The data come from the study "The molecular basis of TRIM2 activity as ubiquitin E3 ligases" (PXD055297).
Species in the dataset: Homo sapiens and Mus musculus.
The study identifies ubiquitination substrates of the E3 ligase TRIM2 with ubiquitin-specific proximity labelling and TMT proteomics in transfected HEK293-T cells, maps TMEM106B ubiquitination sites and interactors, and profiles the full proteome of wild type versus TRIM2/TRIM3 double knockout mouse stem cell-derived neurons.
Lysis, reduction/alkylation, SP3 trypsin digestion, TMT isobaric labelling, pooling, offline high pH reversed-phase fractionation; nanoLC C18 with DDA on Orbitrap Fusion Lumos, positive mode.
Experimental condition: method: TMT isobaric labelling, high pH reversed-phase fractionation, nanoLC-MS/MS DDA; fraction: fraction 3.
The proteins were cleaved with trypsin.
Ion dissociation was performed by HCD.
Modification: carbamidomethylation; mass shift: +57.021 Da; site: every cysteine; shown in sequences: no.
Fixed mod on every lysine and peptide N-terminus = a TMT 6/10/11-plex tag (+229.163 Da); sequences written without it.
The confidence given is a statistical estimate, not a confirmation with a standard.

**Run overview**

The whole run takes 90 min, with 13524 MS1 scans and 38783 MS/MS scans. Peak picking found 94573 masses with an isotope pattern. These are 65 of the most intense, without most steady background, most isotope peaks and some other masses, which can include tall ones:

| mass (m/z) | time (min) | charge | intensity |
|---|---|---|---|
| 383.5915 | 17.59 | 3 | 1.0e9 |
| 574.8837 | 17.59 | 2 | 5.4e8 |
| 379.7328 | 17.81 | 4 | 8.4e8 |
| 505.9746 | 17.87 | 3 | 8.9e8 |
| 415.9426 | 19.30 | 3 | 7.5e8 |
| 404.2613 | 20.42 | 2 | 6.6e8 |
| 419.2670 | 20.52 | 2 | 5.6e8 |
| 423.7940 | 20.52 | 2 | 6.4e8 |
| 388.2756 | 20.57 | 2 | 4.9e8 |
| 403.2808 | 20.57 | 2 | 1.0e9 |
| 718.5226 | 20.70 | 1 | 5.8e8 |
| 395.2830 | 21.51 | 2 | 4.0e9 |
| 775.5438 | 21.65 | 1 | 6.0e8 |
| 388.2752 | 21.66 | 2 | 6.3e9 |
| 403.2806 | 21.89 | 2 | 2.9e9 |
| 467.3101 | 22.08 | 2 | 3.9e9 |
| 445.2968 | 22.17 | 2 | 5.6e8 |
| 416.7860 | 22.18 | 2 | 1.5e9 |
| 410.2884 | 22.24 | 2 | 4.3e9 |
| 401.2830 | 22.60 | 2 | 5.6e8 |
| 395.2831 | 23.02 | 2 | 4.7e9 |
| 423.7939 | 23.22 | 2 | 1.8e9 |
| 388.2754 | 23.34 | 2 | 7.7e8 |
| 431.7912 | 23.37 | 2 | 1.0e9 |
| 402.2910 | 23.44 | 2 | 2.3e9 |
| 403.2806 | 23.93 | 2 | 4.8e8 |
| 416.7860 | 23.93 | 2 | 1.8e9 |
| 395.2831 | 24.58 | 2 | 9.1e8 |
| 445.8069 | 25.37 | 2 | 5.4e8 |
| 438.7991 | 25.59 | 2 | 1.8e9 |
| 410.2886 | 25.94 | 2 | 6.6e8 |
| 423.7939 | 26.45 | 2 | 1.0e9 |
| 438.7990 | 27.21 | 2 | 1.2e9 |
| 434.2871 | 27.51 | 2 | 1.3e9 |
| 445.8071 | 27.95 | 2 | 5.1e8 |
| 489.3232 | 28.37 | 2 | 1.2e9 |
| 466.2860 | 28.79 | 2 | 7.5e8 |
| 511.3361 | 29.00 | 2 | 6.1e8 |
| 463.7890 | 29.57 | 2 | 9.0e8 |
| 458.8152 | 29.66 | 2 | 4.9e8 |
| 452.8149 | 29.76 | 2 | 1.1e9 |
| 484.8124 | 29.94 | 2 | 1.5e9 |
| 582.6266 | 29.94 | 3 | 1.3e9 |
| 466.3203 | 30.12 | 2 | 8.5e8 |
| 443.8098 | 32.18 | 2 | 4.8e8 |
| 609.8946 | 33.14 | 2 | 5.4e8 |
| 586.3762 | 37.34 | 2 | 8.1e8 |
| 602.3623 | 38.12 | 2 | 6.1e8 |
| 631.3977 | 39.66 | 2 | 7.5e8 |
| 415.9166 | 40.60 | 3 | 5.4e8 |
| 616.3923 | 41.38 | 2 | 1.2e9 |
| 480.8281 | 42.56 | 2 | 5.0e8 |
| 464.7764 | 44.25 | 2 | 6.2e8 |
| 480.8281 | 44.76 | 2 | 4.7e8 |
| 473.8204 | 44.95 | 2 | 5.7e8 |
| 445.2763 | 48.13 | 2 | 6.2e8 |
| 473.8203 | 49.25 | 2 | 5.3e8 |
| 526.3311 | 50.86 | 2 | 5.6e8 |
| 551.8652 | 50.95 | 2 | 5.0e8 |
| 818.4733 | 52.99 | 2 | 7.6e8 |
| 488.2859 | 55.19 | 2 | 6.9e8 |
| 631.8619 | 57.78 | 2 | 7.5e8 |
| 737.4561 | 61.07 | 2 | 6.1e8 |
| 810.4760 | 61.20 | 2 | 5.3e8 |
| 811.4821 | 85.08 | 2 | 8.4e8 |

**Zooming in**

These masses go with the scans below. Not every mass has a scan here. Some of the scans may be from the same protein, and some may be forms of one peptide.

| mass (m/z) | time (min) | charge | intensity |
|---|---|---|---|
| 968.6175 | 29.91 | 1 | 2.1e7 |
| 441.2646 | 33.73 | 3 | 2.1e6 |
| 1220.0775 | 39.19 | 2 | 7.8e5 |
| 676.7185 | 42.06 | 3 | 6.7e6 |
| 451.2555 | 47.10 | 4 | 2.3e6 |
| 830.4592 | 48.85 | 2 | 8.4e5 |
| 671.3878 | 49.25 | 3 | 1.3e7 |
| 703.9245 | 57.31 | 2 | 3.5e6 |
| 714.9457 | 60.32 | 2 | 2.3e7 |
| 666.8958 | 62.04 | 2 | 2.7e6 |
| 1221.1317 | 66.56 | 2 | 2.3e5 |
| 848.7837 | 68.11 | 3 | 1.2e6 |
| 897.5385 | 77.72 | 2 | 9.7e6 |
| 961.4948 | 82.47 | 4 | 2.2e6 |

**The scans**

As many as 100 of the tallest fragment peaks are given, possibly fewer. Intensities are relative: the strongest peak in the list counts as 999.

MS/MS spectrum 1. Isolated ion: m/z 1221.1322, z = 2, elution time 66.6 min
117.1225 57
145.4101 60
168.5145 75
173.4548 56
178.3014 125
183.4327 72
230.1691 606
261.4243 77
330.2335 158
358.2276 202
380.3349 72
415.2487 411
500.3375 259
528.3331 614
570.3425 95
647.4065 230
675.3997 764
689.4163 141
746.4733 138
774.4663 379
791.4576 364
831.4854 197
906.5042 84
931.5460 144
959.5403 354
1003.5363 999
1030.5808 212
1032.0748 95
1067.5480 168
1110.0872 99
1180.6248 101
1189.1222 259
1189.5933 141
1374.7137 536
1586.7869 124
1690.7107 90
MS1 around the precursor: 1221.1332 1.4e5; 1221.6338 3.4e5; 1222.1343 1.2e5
Peptide call: GAGLFVGQAGTADPDKFQGM[Oxidation] (0.98)
Source protein: Collagen alpha-1(XVIII) chain (Col18a1, P39061)
Assigned peaks:
mz,ion
1067.5480,y7
358.2276,b2
415.2487,b3
528.3331,b4
675.3997,b5
774.4663,b6
831.4854,b7
959.5403,b8
1030.5808,b9
1374.7137,b13
1586.7869,b15
1110.0872,b18^2
791.4576,y5-CH4SO
1003.5363,y7-CH4SO
1189.5933,y9-CH4SO
330.2335,a2
500.3375,a4
647.4065,a5
746.4733,a6
931.5460,a8
1189.1222,precursor-CH4SO^2
570.3425,internal PDK
230.1691,whole tag

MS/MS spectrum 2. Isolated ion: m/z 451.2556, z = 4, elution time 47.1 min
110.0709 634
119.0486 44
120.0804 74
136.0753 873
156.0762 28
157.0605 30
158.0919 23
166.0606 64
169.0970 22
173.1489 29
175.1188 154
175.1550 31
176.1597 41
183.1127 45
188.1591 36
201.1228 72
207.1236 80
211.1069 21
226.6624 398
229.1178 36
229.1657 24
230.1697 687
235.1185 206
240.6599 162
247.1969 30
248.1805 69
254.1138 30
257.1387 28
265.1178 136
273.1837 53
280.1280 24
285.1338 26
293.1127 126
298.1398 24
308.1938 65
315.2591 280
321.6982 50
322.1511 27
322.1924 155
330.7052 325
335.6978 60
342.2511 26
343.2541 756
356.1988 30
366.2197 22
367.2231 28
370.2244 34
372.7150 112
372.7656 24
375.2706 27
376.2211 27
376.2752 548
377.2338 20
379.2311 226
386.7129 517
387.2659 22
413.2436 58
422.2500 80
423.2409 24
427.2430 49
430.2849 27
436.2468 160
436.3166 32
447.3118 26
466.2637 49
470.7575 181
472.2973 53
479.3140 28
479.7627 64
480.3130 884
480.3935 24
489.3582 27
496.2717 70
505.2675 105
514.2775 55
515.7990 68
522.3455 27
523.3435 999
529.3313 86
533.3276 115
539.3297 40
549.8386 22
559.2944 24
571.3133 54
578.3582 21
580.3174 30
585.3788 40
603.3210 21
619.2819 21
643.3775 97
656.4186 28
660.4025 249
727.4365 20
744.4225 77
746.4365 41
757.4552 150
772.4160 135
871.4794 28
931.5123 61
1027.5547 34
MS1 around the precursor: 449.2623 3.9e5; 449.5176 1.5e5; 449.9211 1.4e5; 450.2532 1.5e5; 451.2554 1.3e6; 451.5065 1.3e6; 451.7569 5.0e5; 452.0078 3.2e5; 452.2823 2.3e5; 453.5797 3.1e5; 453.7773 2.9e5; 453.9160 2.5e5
Peptide call: LHYEVSSPHFK (0.99)
Source protein: Cadherin-13 (Cdh13, Q9WTR5)
Assigned peaks:
mz,ion
376.2752,y1
523.3435,y2
660.4025,y3
330.7052,y3^2
757.4552,y4
379.2311,y4^2
931.5123,y6
466.2637,y6^2
515.7990,y7^2
580.3174,y8^2
343.2541,b1
480.3130,b2
240.6599,b2^2
643.3775,b3
322.1924,b3^2
772.4160,b4
386.7129,b4^2
871.4794,b5
436.2468,b5^2
479.7627,b6^2
571.3133,y8-H2O^2
427.2430,b5-H2O^2
470.7575,b6-H2O^2
514.2775,b7-H2O^2
315.2591,a1
744.4225,a4
201.1228,internal EV-CO
207.1236,internal PH-CO
211.1069,internal EV-H2O
229.1178,internal EV
235.1185,internal PH
257.1387,internal HF-CO
265.1178,internal YE-CO
285.1338,internal HF
293.1127,internal YE
322.1511,internal SPH
110.0709,H immonium
120.0804,F immonium
136.0753,Y immonium
230.1697,whole tag

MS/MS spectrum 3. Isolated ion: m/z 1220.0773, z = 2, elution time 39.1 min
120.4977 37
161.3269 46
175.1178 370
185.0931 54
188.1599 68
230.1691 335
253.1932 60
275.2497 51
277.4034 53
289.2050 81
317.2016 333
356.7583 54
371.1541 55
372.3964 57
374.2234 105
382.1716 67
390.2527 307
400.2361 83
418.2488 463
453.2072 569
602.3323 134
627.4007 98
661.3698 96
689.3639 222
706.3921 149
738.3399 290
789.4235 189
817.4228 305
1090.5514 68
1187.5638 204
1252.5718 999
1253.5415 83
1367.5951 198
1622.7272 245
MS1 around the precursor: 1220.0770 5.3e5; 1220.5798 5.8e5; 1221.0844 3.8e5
Peptide call: STPSSQPSAN[Deamidated]GVQTEGLDYDR (0.99)
Source protein: Protein enabled homolog (Enah, Q03173)
Assigned peaks:
mz,ion
175.1178,y1
453.2072,y3
738.3399,y6
1252.5718,y11
1367.5951,y12
1622.7272,y15
317.2016,b1
418.2488,b2
602.3323,b4
689.3639,b5
817.4228,b6
1187.5638,b10
400.2361,b2-H2O
289.2050,a1
390.2527,a2
661.3698,a5
789.4235,a6
185.0931,internal PS
371.1541,internal PSAN[Deamidated]
230.1691,whole tag

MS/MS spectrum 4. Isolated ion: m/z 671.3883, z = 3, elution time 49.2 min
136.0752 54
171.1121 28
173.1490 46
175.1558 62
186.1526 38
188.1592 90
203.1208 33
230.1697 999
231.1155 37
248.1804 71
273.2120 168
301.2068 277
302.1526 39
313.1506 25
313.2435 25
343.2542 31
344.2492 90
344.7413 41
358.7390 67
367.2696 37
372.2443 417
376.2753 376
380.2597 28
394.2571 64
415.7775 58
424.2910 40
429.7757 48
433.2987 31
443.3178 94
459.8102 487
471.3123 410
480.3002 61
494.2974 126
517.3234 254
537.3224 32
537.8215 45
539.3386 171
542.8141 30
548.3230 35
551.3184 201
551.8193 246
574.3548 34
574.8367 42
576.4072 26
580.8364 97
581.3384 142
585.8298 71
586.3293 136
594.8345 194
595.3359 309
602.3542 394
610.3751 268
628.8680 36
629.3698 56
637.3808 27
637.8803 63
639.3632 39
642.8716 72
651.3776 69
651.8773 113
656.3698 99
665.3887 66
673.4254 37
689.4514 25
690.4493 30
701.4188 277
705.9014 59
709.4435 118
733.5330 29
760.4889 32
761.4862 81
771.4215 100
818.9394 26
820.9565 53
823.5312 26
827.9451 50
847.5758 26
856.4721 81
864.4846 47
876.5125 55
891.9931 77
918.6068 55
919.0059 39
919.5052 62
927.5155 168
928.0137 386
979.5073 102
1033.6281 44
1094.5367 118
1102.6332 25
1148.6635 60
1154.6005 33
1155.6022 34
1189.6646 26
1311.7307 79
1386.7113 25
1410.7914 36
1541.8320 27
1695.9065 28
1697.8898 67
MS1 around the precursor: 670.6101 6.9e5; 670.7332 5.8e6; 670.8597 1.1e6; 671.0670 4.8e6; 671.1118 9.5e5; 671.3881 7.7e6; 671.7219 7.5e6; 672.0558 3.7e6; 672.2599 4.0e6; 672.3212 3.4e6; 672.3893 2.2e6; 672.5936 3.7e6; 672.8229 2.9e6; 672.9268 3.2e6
Peptide call: AAVMVYDDANKK (0.99)
Source protein: Protein enabled homolog (Enah, Q03173)
Assigned peaks:
mz,ion
376.2753,y1
733.5330,y2
367.2696,y2^2
847.5758,y3
424.2910,y3^2
918.6068,y4
459.8102,y4^2
517.3234,y5^2
1148.6635,y6
574.8367,y6^2
1311.7307,y7
656.3698,y7^2
1410.7914,y8
705.9014,y8^2
1541.8320,y9
771.4215,y9^2
820.9565,y10^2
856.4721,y11^2
301.2068,b1
372.2443,b2
471.3123,b3
602.3542,b4
701.4188,b5
864.4846,b6
979.5073,b7
1094.5367,b8
818.9394,b11^2
415.7775,y3-NH3^2
273.2120,a1
344.2492,a2
443.3178,a3
574.3548,a4
673.4254,a5
665.3887,precursor-H2O^3
171.1121,internal AV
203.1208,internal VM-CO
231.1155,internal VM
302.1526,internal AVM
136.0752,Y immonium
230.1697,whole tag

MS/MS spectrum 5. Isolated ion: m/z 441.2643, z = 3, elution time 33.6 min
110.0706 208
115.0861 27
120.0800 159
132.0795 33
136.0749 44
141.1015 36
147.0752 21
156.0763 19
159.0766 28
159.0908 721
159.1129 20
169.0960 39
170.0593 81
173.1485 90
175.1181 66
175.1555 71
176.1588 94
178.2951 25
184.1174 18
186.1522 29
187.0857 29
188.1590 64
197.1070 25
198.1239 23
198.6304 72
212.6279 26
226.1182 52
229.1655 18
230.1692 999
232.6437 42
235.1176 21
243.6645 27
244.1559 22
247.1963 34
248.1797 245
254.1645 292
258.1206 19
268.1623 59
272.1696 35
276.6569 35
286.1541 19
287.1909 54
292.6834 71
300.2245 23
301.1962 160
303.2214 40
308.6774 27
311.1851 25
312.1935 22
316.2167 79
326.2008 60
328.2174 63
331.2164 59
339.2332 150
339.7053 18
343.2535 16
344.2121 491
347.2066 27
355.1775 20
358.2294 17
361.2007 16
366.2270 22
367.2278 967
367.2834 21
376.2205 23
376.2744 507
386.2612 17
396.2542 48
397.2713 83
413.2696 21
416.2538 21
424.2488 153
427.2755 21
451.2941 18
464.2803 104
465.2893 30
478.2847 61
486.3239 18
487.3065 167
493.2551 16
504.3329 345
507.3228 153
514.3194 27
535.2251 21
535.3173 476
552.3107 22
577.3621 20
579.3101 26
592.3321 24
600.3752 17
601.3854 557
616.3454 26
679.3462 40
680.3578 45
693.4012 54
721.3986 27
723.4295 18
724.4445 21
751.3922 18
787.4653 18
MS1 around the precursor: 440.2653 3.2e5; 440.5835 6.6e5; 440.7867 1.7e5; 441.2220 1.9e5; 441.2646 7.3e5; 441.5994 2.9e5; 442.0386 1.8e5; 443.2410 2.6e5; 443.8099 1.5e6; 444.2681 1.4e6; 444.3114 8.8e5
Peptide call: HPAWPQK (0.99)
Source protein: Collagen alpha-1(XVIII) chain (Col18a1, P39061)
Assigned peaks:
mz,ion
376.2744,y1
504.3329,y2
601.3854,y3
301.1962,y3^2
787.4653,y4
478.2847,y6^2
367.2278,b1
184.1174,b1^2
464.2803,b2
232.6437,b2^2
535.3173,b3
268.1623,b3^2
721.3986,b4
361.2007,b4^2
486.3239,y2-H2O
487.3065,y2-NH3
244.1559,y2-NH3^2
292.6834,y3-NH3^2
339.2332,a1
507.3228,a3
693.4012,a4
141.1015,internal PA-CO
169.0960,internal PA
198.1239,internal PQ-CO
226.1182,internal PQ
258.1206,internal AW
355.1775,internal PAW
110.0706,H immonium
159.0908,W immonium
230.1692,whole tag

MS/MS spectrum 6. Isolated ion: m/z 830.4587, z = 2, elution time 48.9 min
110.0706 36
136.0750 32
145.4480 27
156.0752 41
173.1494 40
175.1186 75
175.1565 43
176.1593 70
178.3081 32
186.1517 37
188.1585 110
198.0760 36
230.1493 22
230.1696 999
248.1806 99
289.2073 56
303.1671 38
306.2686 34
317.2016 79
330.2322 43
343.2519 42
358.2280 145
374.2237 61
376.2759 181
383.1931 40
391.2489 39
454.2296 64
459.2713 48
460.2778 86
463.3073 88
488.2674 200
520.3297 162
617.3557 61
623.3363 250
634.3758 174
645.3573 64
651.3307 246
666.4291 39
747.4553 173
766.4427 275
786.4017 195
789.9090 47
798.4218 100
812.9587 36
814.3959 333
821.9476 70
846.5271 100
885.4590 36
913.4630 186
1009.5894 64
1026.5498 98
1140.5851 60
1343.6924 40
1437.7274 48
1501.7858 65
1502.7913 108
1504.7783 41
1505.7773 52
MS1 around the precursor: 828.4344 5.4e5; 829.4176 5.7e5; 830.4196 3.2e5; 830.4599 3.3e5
Peptide call: SGNYYVLNGSK (0.99)
Source protein: Short/branched chain specific acyl-CoA dehydrogenase, mitochondrial (Acadsb, Q9DBL1)
Assigned peaks:
mz,ion
376.2759,y1
463.3073,y2
520.3297,y3
634.3758,y4
747.4553,y5
846.5271,y6
1009.5894,y7
317.2016,b1
374.2237,b2
488.2674,b3
651.3307,b4
814.3959,b5
913.4630,b6
1026.5498,b7
1140.5851,b8
289.2073,a1
460.2778,a3
623.3363,a4
786.4017,a5
821.9476,precursor-NH3^2
136.0750,Y immonium
230.1696,whole tag

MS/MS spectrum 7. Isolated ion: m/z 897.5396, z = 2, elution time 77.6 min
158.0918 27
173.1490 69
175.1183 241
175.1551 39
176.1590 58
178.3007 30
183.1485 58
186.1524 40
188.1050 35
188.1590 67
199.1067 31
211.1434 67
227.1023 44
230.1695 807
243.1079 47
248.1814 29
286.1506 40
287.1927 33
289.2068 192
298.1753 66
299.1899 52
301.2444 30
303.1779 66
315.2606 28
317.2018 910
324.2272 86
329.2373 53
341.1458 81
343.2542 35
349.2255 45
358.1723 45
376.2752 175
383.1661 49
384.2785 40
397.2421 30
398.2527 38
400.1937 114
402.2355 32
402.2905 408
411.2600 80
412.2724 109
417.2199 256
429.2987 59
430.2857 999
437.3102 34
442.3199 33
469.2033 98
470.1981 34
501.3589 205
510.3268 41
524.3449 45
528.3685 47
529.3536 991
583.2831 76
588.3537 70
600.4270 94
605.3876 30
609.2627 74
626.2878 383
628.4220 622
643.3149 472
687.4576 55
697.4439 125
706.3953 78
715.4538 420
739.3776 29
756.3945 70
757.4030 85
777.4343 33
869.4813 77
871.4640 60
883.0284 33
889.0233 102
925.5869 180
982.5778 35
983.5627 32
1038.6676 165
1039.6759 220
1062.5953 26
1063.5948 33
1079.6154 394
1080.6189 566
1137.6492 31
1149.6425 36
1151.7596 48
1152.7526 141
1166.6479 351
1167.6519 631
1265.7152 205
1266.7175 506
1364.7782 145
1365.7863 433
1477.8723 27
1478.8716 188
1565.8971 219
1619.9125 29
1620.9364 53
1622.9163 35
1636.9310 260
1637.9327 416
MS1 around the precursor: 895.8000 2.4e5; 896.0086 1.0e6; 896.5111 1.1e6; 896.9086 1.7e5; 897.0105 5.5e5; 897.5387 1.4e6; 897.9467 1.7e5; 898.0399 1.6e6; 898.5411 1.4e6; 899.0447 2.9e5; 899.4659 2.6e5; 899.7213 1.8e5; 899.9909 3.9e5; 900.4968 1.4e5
Peptide call: SIVVSPILIPENQR (0.99)
Source protein: Cadherin-13 (Cdh13, Q9WTR5)
Assigned peaks:
mz,ion
175.1183,y1
303.1779,y2
417.2199,y3
643.3149,y5
756.3945,y6
869.4813,y7
1079.6154,y9
1166.6479,y10
1265.7152,y11
1364.7782,y12
1477.8723,y13
317.2018,b1
430.2857,b2
529.3536,b3
628.4220,b4
715.4538,b5
925.5869,b7
1038.6676,b8
1151.7596,b9
158.0918,y1-NH3
286.1506,y2-NH3
400.1937,y3-NH3
626.2878,y5-NH3
739.3776,y6-NH3
1062.5953,y9-NH3
412.2724,b2-H2O
697.4439,b5-H2O
289.2068,a1
402.2905,a2
501.3589,a3
600.4270,a4
687.4576,a5
889.0233,precursor-NH3^2
183.1485,internal PI-CO
199.1067,internal PE-CO
211.1434,internal PI
227.1023,internal PE
243.1079,internal NQ
298.1753,internal SPI
324.2272,internal PIL
341.1458,internal PEN
397.2421,internal VSPI
411.2600,internal SPIL
437.3102,internal PILI
469.2033,internal PENQ
230.1695,whole tag
1063.5948,y9-NH3 isotope

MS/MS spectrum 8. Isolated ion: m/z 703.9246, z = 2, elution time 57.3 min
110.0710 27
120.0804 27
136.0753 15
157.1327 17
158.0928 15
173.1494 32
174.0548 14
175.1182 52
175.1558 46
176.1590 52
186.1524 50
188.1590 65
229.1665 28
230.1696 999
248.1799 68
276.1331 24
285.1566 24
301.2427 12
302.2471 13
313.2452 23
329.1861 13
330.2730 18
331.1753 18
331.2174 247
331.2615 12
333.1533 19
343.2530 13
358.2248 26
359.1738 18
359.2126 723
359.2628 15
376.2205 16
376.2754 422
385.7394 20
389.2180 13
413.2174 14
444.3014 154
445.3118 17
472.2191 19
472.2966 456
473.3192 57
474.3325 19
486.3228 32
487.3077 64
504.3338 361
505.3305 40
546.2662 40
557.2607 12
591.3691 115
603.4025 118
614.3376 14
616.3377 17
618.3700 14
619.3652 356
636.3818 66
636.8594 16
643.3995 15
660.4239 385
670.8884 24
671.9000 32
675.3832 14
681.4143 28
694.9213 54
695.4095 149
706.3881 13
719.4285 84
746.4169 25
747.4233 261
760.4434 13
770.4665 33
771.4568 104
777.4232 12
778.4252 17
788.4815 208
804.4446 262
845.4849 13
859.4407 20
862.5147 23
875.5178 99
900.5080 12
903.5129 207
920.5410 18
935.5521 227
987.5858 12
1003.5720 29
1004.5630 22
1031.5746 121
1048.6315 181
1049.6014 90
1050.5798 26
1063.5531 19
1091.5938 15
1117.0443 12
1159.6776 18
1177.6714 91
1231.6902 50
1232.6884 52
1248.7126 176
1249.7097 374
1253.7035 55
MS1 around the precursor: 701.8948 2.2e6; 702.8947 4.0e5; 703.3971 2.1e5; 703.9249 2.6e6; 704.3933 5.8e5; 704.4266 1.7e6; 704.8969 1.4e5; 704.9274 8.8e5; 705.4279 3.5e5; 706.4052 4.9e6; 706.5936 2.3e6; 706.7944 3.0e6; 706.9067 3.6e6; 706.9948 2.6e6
Peptide call: ELFQGVQK (0.99)
Source protein: Protein regulator of cytokinesis 1 (Prc1, Q99K43)
Assigned peaks:
mz,ion
376.2754,y1
504.3338,y2
603.4025,y3
660.4239,y4
788.4815,y5
935.5521,y6
1048.6315,y7
359.2126,b1
472.2966,b2
619.3652,b3
747.4233,b4
804.4446,b5
903.5129,b6
1031.5746,b7
486.3228,y2-H2O
487.3077,y2-NH3
643.3995,y4-NH3
771.4568,y5-NH3
331.2174,a1
444.3014,a2
591.3691,a3
719.4285,a4
875.5178,a6
1003.5720,a7
694.9213,precursor-H2O^2
695.4095,precursor-NH3^2
276.1331,internal FQ
285.1566,internal QGV
333.1533,internal FQG
389.2180,internal LFQ
413.2174,internal QGVQ
120.0804,F immonium
230.1696,whole tag

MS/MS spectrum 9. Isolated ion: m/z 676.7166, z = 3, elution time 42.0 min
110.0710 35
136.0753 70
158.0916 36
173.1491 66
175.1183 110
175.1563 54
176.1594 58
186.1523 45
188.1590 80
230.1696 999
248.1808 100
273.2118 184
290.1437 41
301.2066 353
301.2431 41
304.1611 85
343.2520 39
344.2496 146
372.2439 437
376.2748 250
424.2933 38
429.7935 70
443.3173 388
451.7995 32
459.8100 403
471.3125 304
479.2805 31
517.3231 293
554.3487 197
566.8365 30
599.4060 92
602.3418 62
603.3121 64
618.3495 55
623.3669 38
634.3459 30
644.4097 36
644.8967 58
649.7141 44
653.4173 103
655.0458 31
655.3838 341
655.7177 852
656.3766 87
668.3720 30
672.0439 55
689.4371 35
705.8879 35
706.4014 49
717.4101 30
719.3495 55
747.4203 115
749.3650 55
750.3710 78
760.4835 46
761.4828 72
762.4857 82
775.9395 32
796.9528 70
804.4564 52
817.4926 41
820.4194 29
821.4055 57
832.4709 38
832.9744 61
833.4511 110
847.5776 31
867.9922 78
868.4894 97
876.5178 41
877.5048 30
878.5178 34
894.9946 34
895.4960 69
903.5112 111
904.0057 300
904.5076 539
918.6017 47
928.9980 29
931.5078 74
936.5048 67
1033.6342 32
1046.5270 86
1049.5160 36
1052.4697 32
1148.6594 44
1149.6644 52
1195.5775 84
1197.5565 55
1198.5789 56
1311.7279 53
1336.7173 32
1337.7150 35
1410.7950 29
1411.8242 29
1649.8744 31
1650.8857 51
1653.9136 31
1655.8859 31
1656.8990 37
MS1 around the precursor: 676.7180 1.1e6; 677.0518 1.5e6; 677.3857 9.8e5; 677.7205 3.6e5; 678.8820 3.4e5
Against scan 4, this peptide measures about 15.98 Da heavier. The peaks in common include that scan's y3, y3^2, y4, y4^2, y5^2, y6, y7 and y8. Moved by the same mass: scan 4's b4 to 618.3495, b5 to 717.4101.
Peptide call: AAVM[Oxidation]VYDDANKK (0.99)
Source protein: Protein enabled homolog (Enah, Q03173)
Assigned peaks:
mz,ion
376.2748,y1
847.5776,y3
424.2933,y3^2
918.6017,y4
459.8100,y4^2
1033.6342,y5
517.3231,y5^2
1148.6594,y6
1311.7279,y7
1410.7950,y8
1656.8990,y10
301.2066,b1
372.2439,b2
471.3125,b3
618.3495,b4
717.4101,b5
554.3487,b4-CH4SO
653.4173,b5-CH4SO
931.5078,b7-CH4SO
1046.5270,b8-CH4SO
273.2118,a1
344.2496,a2
443.3173,a3
655.3838,precursor-CH4SO^3
136.0753,Y immonium
230.1696,whole tag
1149.6644,y6 isotope

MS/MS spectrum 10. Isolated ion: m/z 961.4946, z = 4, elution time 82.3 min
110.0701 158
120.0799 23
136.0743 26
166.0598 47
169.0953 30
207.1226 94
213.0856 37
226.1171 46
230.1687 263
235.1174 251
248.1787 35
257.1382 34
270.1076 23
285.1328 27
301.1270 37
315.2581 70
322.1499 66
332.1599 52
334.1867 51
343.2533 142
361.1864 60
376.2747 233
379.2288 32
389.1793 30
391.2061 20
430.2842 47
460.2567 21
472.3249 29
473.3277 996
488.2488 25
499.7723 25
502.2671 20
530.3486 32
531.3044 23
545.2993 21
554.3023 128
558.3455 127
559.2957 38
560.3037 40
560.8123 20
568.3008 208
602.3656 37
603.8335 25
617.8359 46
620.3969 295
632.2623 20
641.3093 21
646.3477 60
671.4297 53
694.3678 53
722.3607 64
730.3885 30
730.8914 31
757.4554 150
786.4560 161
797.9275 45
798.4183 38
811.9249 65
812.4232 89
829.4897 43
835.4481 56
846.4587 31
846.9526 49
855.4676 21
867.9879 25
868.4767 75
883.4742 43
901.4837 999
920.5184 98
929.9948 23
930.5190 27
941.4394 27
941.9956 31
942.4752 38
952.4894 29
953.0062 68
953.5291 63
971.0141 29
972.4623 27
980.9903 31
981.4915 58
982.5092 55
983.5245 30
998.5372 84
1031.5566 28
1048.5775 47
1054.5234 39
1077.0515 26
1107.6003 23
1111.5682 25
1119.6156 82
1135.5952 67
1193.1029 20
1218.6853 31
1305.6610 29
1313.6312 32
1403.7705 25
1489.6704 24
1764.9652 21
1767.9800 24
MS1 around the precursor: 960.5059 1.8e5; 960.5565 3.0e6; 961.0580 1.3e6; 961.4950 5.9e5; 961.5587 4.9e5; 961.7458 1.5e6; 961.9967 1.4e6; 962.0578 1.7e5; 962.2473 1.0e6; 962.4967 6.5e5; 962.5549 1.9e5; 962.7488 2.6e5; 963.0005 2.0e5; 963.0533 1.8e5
Peptide call: ISQIDDPHVGPAYIFGPDSNSGQVAQYHFPK (0.99)
Source protein: Collagen alpha-1(XVIII) chain (Col18a1, P39061)
Assigned peaks:
mz,ion
376.2747,y1
473.3277,y2
620.3969,y3
757.4554,y4
379.2288,y4^2
920.5184,y5
1048.5775,y6
1119.6156,y7
1218.6853,y8
1403.7705,y10
952.4894,y15^2
980.9903,y16^2
1054.5234,y17^2
981.4915,y25^3
343.2533,b1
430.2842,b2
558.3455,b3
671.4297,b4
786.4560,b5
901.4837,b6
998.5372,b7
1135.5952,b8
568.3008,b8^2
617.8359,b9^2
646.3477,b10^2
730.3885,b12^2
811.9249,b13^2
941.9956,b15^2
1031.5566,y6-NH3
883.4742,b6-H2O
559.2957,b8-H2O^2
315.2581,a1
530.3486,a3
1107.6003,a8
169.0953,internal PA
207.1226,internal PH-CO
213.0856,internal DP
226.1171,internal GPA
235.1174,internal PH
257.1382,internal HF-CO
270.1076,internal GPD
285.1328,internal HF
301.1270,internal YH
332.1599,internal PAY
334.1867,internal PHV
389.1793,internal GPAY
391.2061,internal PHVG
110.0701,H immonium
120.0799,F immonium
136.0743,Y immonium
230.1687,whole tag
730.8914,b12^2 isotope
812.4232,b13^2 isotope

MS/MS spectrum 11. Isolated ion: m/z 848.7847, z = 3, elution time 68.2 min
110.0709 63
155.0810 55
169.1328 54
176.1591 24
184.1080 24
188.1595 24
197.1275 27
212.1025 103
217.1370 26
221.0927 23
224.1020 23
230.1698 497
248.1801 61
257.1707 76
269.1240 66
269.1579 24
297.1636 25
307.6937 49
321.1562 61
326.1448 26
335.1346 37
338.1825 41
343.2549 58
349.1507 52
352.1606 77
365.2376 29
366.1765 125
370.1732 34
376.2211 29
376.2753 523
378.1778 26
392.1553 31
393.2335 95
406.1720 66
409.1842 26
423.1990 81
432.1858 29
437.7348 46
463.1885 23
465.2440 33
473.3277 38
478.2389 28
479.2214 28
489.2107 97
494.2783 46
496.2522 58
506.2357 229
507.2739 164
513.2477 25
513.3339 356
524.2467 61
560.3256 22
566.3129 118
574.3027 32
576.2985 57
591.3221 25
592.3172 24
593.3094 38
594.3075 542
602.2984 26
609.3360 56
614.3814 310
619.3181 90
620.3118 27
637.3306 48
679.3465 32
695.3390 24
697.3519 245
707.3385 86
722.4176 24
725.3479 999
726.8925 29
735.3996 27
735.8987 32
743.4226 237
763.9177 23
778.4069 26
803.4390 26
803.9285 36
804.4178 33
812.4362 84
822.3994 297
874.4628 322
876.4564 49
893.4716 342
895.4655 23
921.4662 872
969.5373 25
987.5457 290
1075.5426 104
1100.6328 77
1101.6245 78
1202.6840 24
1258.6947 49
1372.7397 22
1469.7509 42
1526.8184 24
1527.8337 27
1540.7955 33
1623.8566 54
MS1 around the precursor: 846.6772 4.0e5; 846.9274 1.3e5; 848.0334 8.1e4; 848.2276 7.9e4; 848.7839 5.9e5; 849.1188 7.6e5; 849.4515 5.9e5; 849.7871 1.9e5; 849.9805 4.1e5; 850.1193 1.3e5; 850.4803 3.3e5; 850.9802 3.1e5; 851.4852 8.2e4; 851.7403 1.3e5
Peptide call: YNSMPVPGPNGTILMETHK (0.99)
Source protein: High affinity copper uptake protein 1 (Slc31a1, Q8K211)
Assigned peaks:
mz,ion
376.2753,y1
513.3339,y2
257.1707,y2^2
614.3814,y3
307.6937,y3^2
743.4226,y4
874.4628,y5
437.7348,y5^2
987.5457,y6
494.2783,y6^2
1100.6328,y7
1258.6947,y9
1372.7397,y10
735.3996,y11^2
1526.8184,y12
763.9177,y12^2
1623.8566,y13
812.4362,y13^2
393.2335,b1
507.2739,b2
594.3075,b3
725.3479,b4
822.3994,b5
921.4662,b6
1075.5426,b8
969.5373,y6-H2O
726.8925,y11-NH3^2
803.4390,y13-H2O^2
803.9285,y13-NH3^2
576.2985,b3-H2O
707.3385,b4-H2O
365.2376,a1
566.3129,a3
697.3519,a4
893.4716,a6
155.0810,internal PG
169.1328,internal PV-CO
184.1080,internal PN-CO
197.1275,internal PV
212.1025,internal PN
269.1240,internal GPN
326.1448,internal GPNG
366.1765,internal PGPN
370.1732,internal PNGT
423.1990,internal PGPNG
524.2467,internal PGPNGT
110.0709,H immonium
230.1698,whole tag
735.8987,y11^2 isotope
1527.8337,y12 isotope

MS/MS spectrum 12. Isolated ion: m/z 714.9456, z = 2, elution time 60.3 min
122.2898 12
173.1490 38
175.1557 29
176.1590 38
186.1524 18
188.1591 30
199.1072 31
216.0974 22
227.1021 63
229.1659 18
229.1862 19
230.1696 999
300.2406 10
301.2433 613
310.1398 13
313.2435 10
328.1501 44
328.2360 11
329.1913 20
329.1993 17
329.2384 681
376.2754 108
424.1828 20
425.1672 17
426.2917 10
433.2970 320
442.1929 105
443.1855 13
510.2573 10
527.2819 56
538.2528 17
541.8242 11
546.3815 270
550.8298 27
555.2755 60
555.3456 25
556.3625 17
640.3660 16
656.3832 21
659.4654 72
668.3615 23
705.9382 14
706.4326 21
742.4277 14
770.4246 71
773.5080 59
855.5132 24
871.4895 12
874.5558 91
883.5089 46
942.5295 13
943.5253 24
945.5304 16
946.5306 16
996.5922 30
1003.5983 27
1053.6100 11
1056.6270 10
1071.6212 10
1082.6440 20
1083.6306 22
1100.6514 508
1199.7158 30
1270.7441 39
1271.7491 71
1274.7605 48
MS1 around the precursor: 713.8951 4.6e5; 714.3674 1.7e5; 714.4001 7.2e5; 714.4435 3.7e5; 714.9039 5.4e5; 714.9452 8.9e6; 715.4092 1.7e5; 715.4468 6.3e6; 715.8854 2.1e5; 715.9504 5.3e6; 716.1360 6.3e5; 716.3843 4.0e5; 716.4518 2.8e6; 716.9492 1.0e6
Peptide call: VPETNILGK (0.99)
Source protein: Short/branched chain specific acyl-CoA dehydrogenase, mitochondrial (Acadsb, Q9DBL1)
Assigned peaks:
mz,ion
376.2754,y1
433.2970,y2
546.3815,y3
659.4654,y4
773.5080,y5
874.5558,y6
1003.5983,y7
1100.6514,y8
550.8298,y8^2
329.2384,b1
426.2917,b2
656.3832,b4
770.4246,b5
883.5089,b6
996.5922,b7
1053.6100,b8
1082.6440,y8-H2O
1083.6306,y8-NH3
541.8242,y8-H2O^2
301.2433,a1
742.4277,a5
855.5132,a6
705.9382,precursor-H2O^2
706.4326,precursor-NH3^2
199.1072,internal PE-CO
216.0974,internal TN
227.1021,internal PE
310.1398,internal PET-H2O
328.1501,internal PET
442.1929,internal PETN
555.2755,internal PETNI
668.3615,internal PETNIL
230.1696,whole tag

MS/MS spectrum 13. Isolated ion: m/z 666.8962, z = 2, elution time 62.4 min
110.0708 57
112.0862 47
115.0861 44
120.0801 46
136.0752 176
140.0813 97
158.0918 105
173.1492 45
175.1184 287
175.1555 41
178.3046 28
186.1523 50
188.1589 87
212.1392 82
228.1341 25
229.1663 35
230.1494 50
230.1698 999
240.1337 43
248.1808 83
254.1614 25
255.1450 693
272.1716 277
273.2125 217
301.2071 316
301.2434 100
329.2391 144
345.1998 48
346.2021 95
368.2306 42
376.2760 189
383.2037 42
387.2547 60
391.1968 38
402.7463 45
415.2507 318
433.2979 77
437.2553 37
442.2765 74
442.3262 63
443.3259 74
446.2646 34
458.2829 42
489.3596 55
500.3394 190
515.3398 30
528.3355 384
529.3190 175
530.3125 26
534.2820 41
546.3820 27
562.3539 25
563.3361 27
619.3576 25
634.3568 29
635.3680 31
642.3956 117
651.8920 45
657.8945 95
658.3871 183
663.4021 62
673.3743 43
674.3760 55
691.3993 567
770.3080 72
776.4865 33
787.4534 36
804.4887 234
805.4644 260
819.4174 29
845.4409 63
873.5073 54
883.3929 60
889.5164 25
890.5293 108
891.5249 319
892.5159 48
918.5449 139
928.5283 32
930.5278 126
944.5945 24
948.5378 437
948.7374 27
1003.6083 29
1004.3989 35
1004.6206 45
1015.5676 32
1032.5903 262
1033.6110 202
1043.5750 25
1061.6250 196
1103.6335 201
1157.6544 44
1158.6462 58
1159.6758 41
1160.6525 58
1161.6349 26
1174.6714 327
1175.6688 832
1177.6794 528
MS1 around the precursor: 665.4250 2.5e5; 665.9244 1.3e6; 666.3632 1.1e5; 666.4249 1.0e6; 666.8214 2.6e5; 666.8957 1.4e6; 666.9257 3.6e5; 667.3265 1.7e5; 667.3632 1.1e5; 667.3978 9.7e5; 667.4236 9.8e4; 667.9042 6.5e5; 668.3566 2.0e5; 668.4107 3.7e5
Peptide call: ANLYISGLPR (0.99)
Source protein: ELAV-like protein 1 (Elavl1, P70372)
Assigned peaks:
mz,ion
175.1184,y1
272.1716,y2
442.2765,y4
529.3190,y5
642.3956,y6
805.4644,y7
918.5449,y8
1032.5903,y9
301.2071,b1
415.2507,b2
528.3355,b3
691.3993,b4
804.4887,b5
891.5249,b6
948.5378,b7
1061.6250,b8
158.0918,y1-NH3
254.1614,y2-H2O
255.1450,y2-NH3
368.2306,y3-NH3
1015.5676,y9-NH3
673.3743,b4-H2O
674.3760,b4-NH3
787.4534,b5-NH3
873.5073,b6-H2O
930.5278,b7-H2O
273.2125,a1
387.2547,a2
500.3394,a3
663.4021,a4
776.4865,a5
657.8945,precursor-H2O^2
658.3871,precursor-NH3^2
228.1341,internal NL
391.1968,internal NLY
112.0862,R-NH3 immonium
136.0752,Y immonium
230.1698,whole tag

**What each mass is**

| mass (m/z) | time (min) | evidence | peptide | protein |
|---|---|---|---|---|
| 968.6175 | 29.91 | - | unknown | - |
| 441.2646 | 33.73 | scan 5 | HPAWPQK | Col18a1 |
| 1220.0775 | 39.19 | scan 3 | STPSSQPSAN[Deamidated]GVQTEGLDYDR | Enah |
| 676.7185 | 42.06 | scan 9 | AAVM[Oxidation]VYDDANKK | Enah |
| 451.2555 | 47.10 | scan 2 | LHYEVSSPHFK | Cdh13 |
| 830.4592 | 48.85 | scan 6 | SGNYYVLNGSK | Acadsb |
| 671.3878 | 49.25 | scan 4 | AAVMVYDDANKK | Enah |
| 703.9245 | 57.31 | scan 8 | ELFQGVQK | Prc1 |
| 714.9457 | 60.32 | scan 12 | VPETNILGK | Acadsb |
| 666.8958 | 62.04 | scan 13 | ANLYISGLPR | Elavl1 |
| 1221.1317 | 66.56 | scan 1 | GAGLFVGQAGTADPDKFQGM[Oxidation] | Col18a1 |
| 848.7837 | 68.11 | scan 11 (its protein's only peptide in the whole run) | YNSMPVPGPNGTILMETHK | Slc31a1 (rests on one peptide) |
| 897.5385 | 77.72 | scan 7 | SIVVSPILIPENQR | Cdh13 |
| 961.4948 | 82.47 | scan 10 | ISQIDDPHVGPAYIFGPDSNSGQVAQYHFPK | Col18a1 |

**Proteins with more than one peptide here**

- Scans 1, 5 and 10: 3 peptides of Collagen alpha-1(XVIII) chain (Col18a1, P39061). These scans cover residues 507-537, 651-670 and 1701-1707 of its 1774 residues.
- Scans 2 and 7: 2 peptides of Cadherin-13 (Cdh13, Q9WTR5). These scans cover residues 64-74 and 139-152 of its 714 residues.
- Scans 3, 4 and 9: 2 peptides of Protein enabled homolog (Enah, Q03173). These scans cover residues 11-22 and 748-768 of its 802 residues.
- Scans 6 and 12: 2 peptides of Short/branched chain specific acyl-CoA dehydrogenase, mitochondrial (Acadsb, Q9DBL1). These scans cover residues 195-205 and 270-278 of its 432 residues.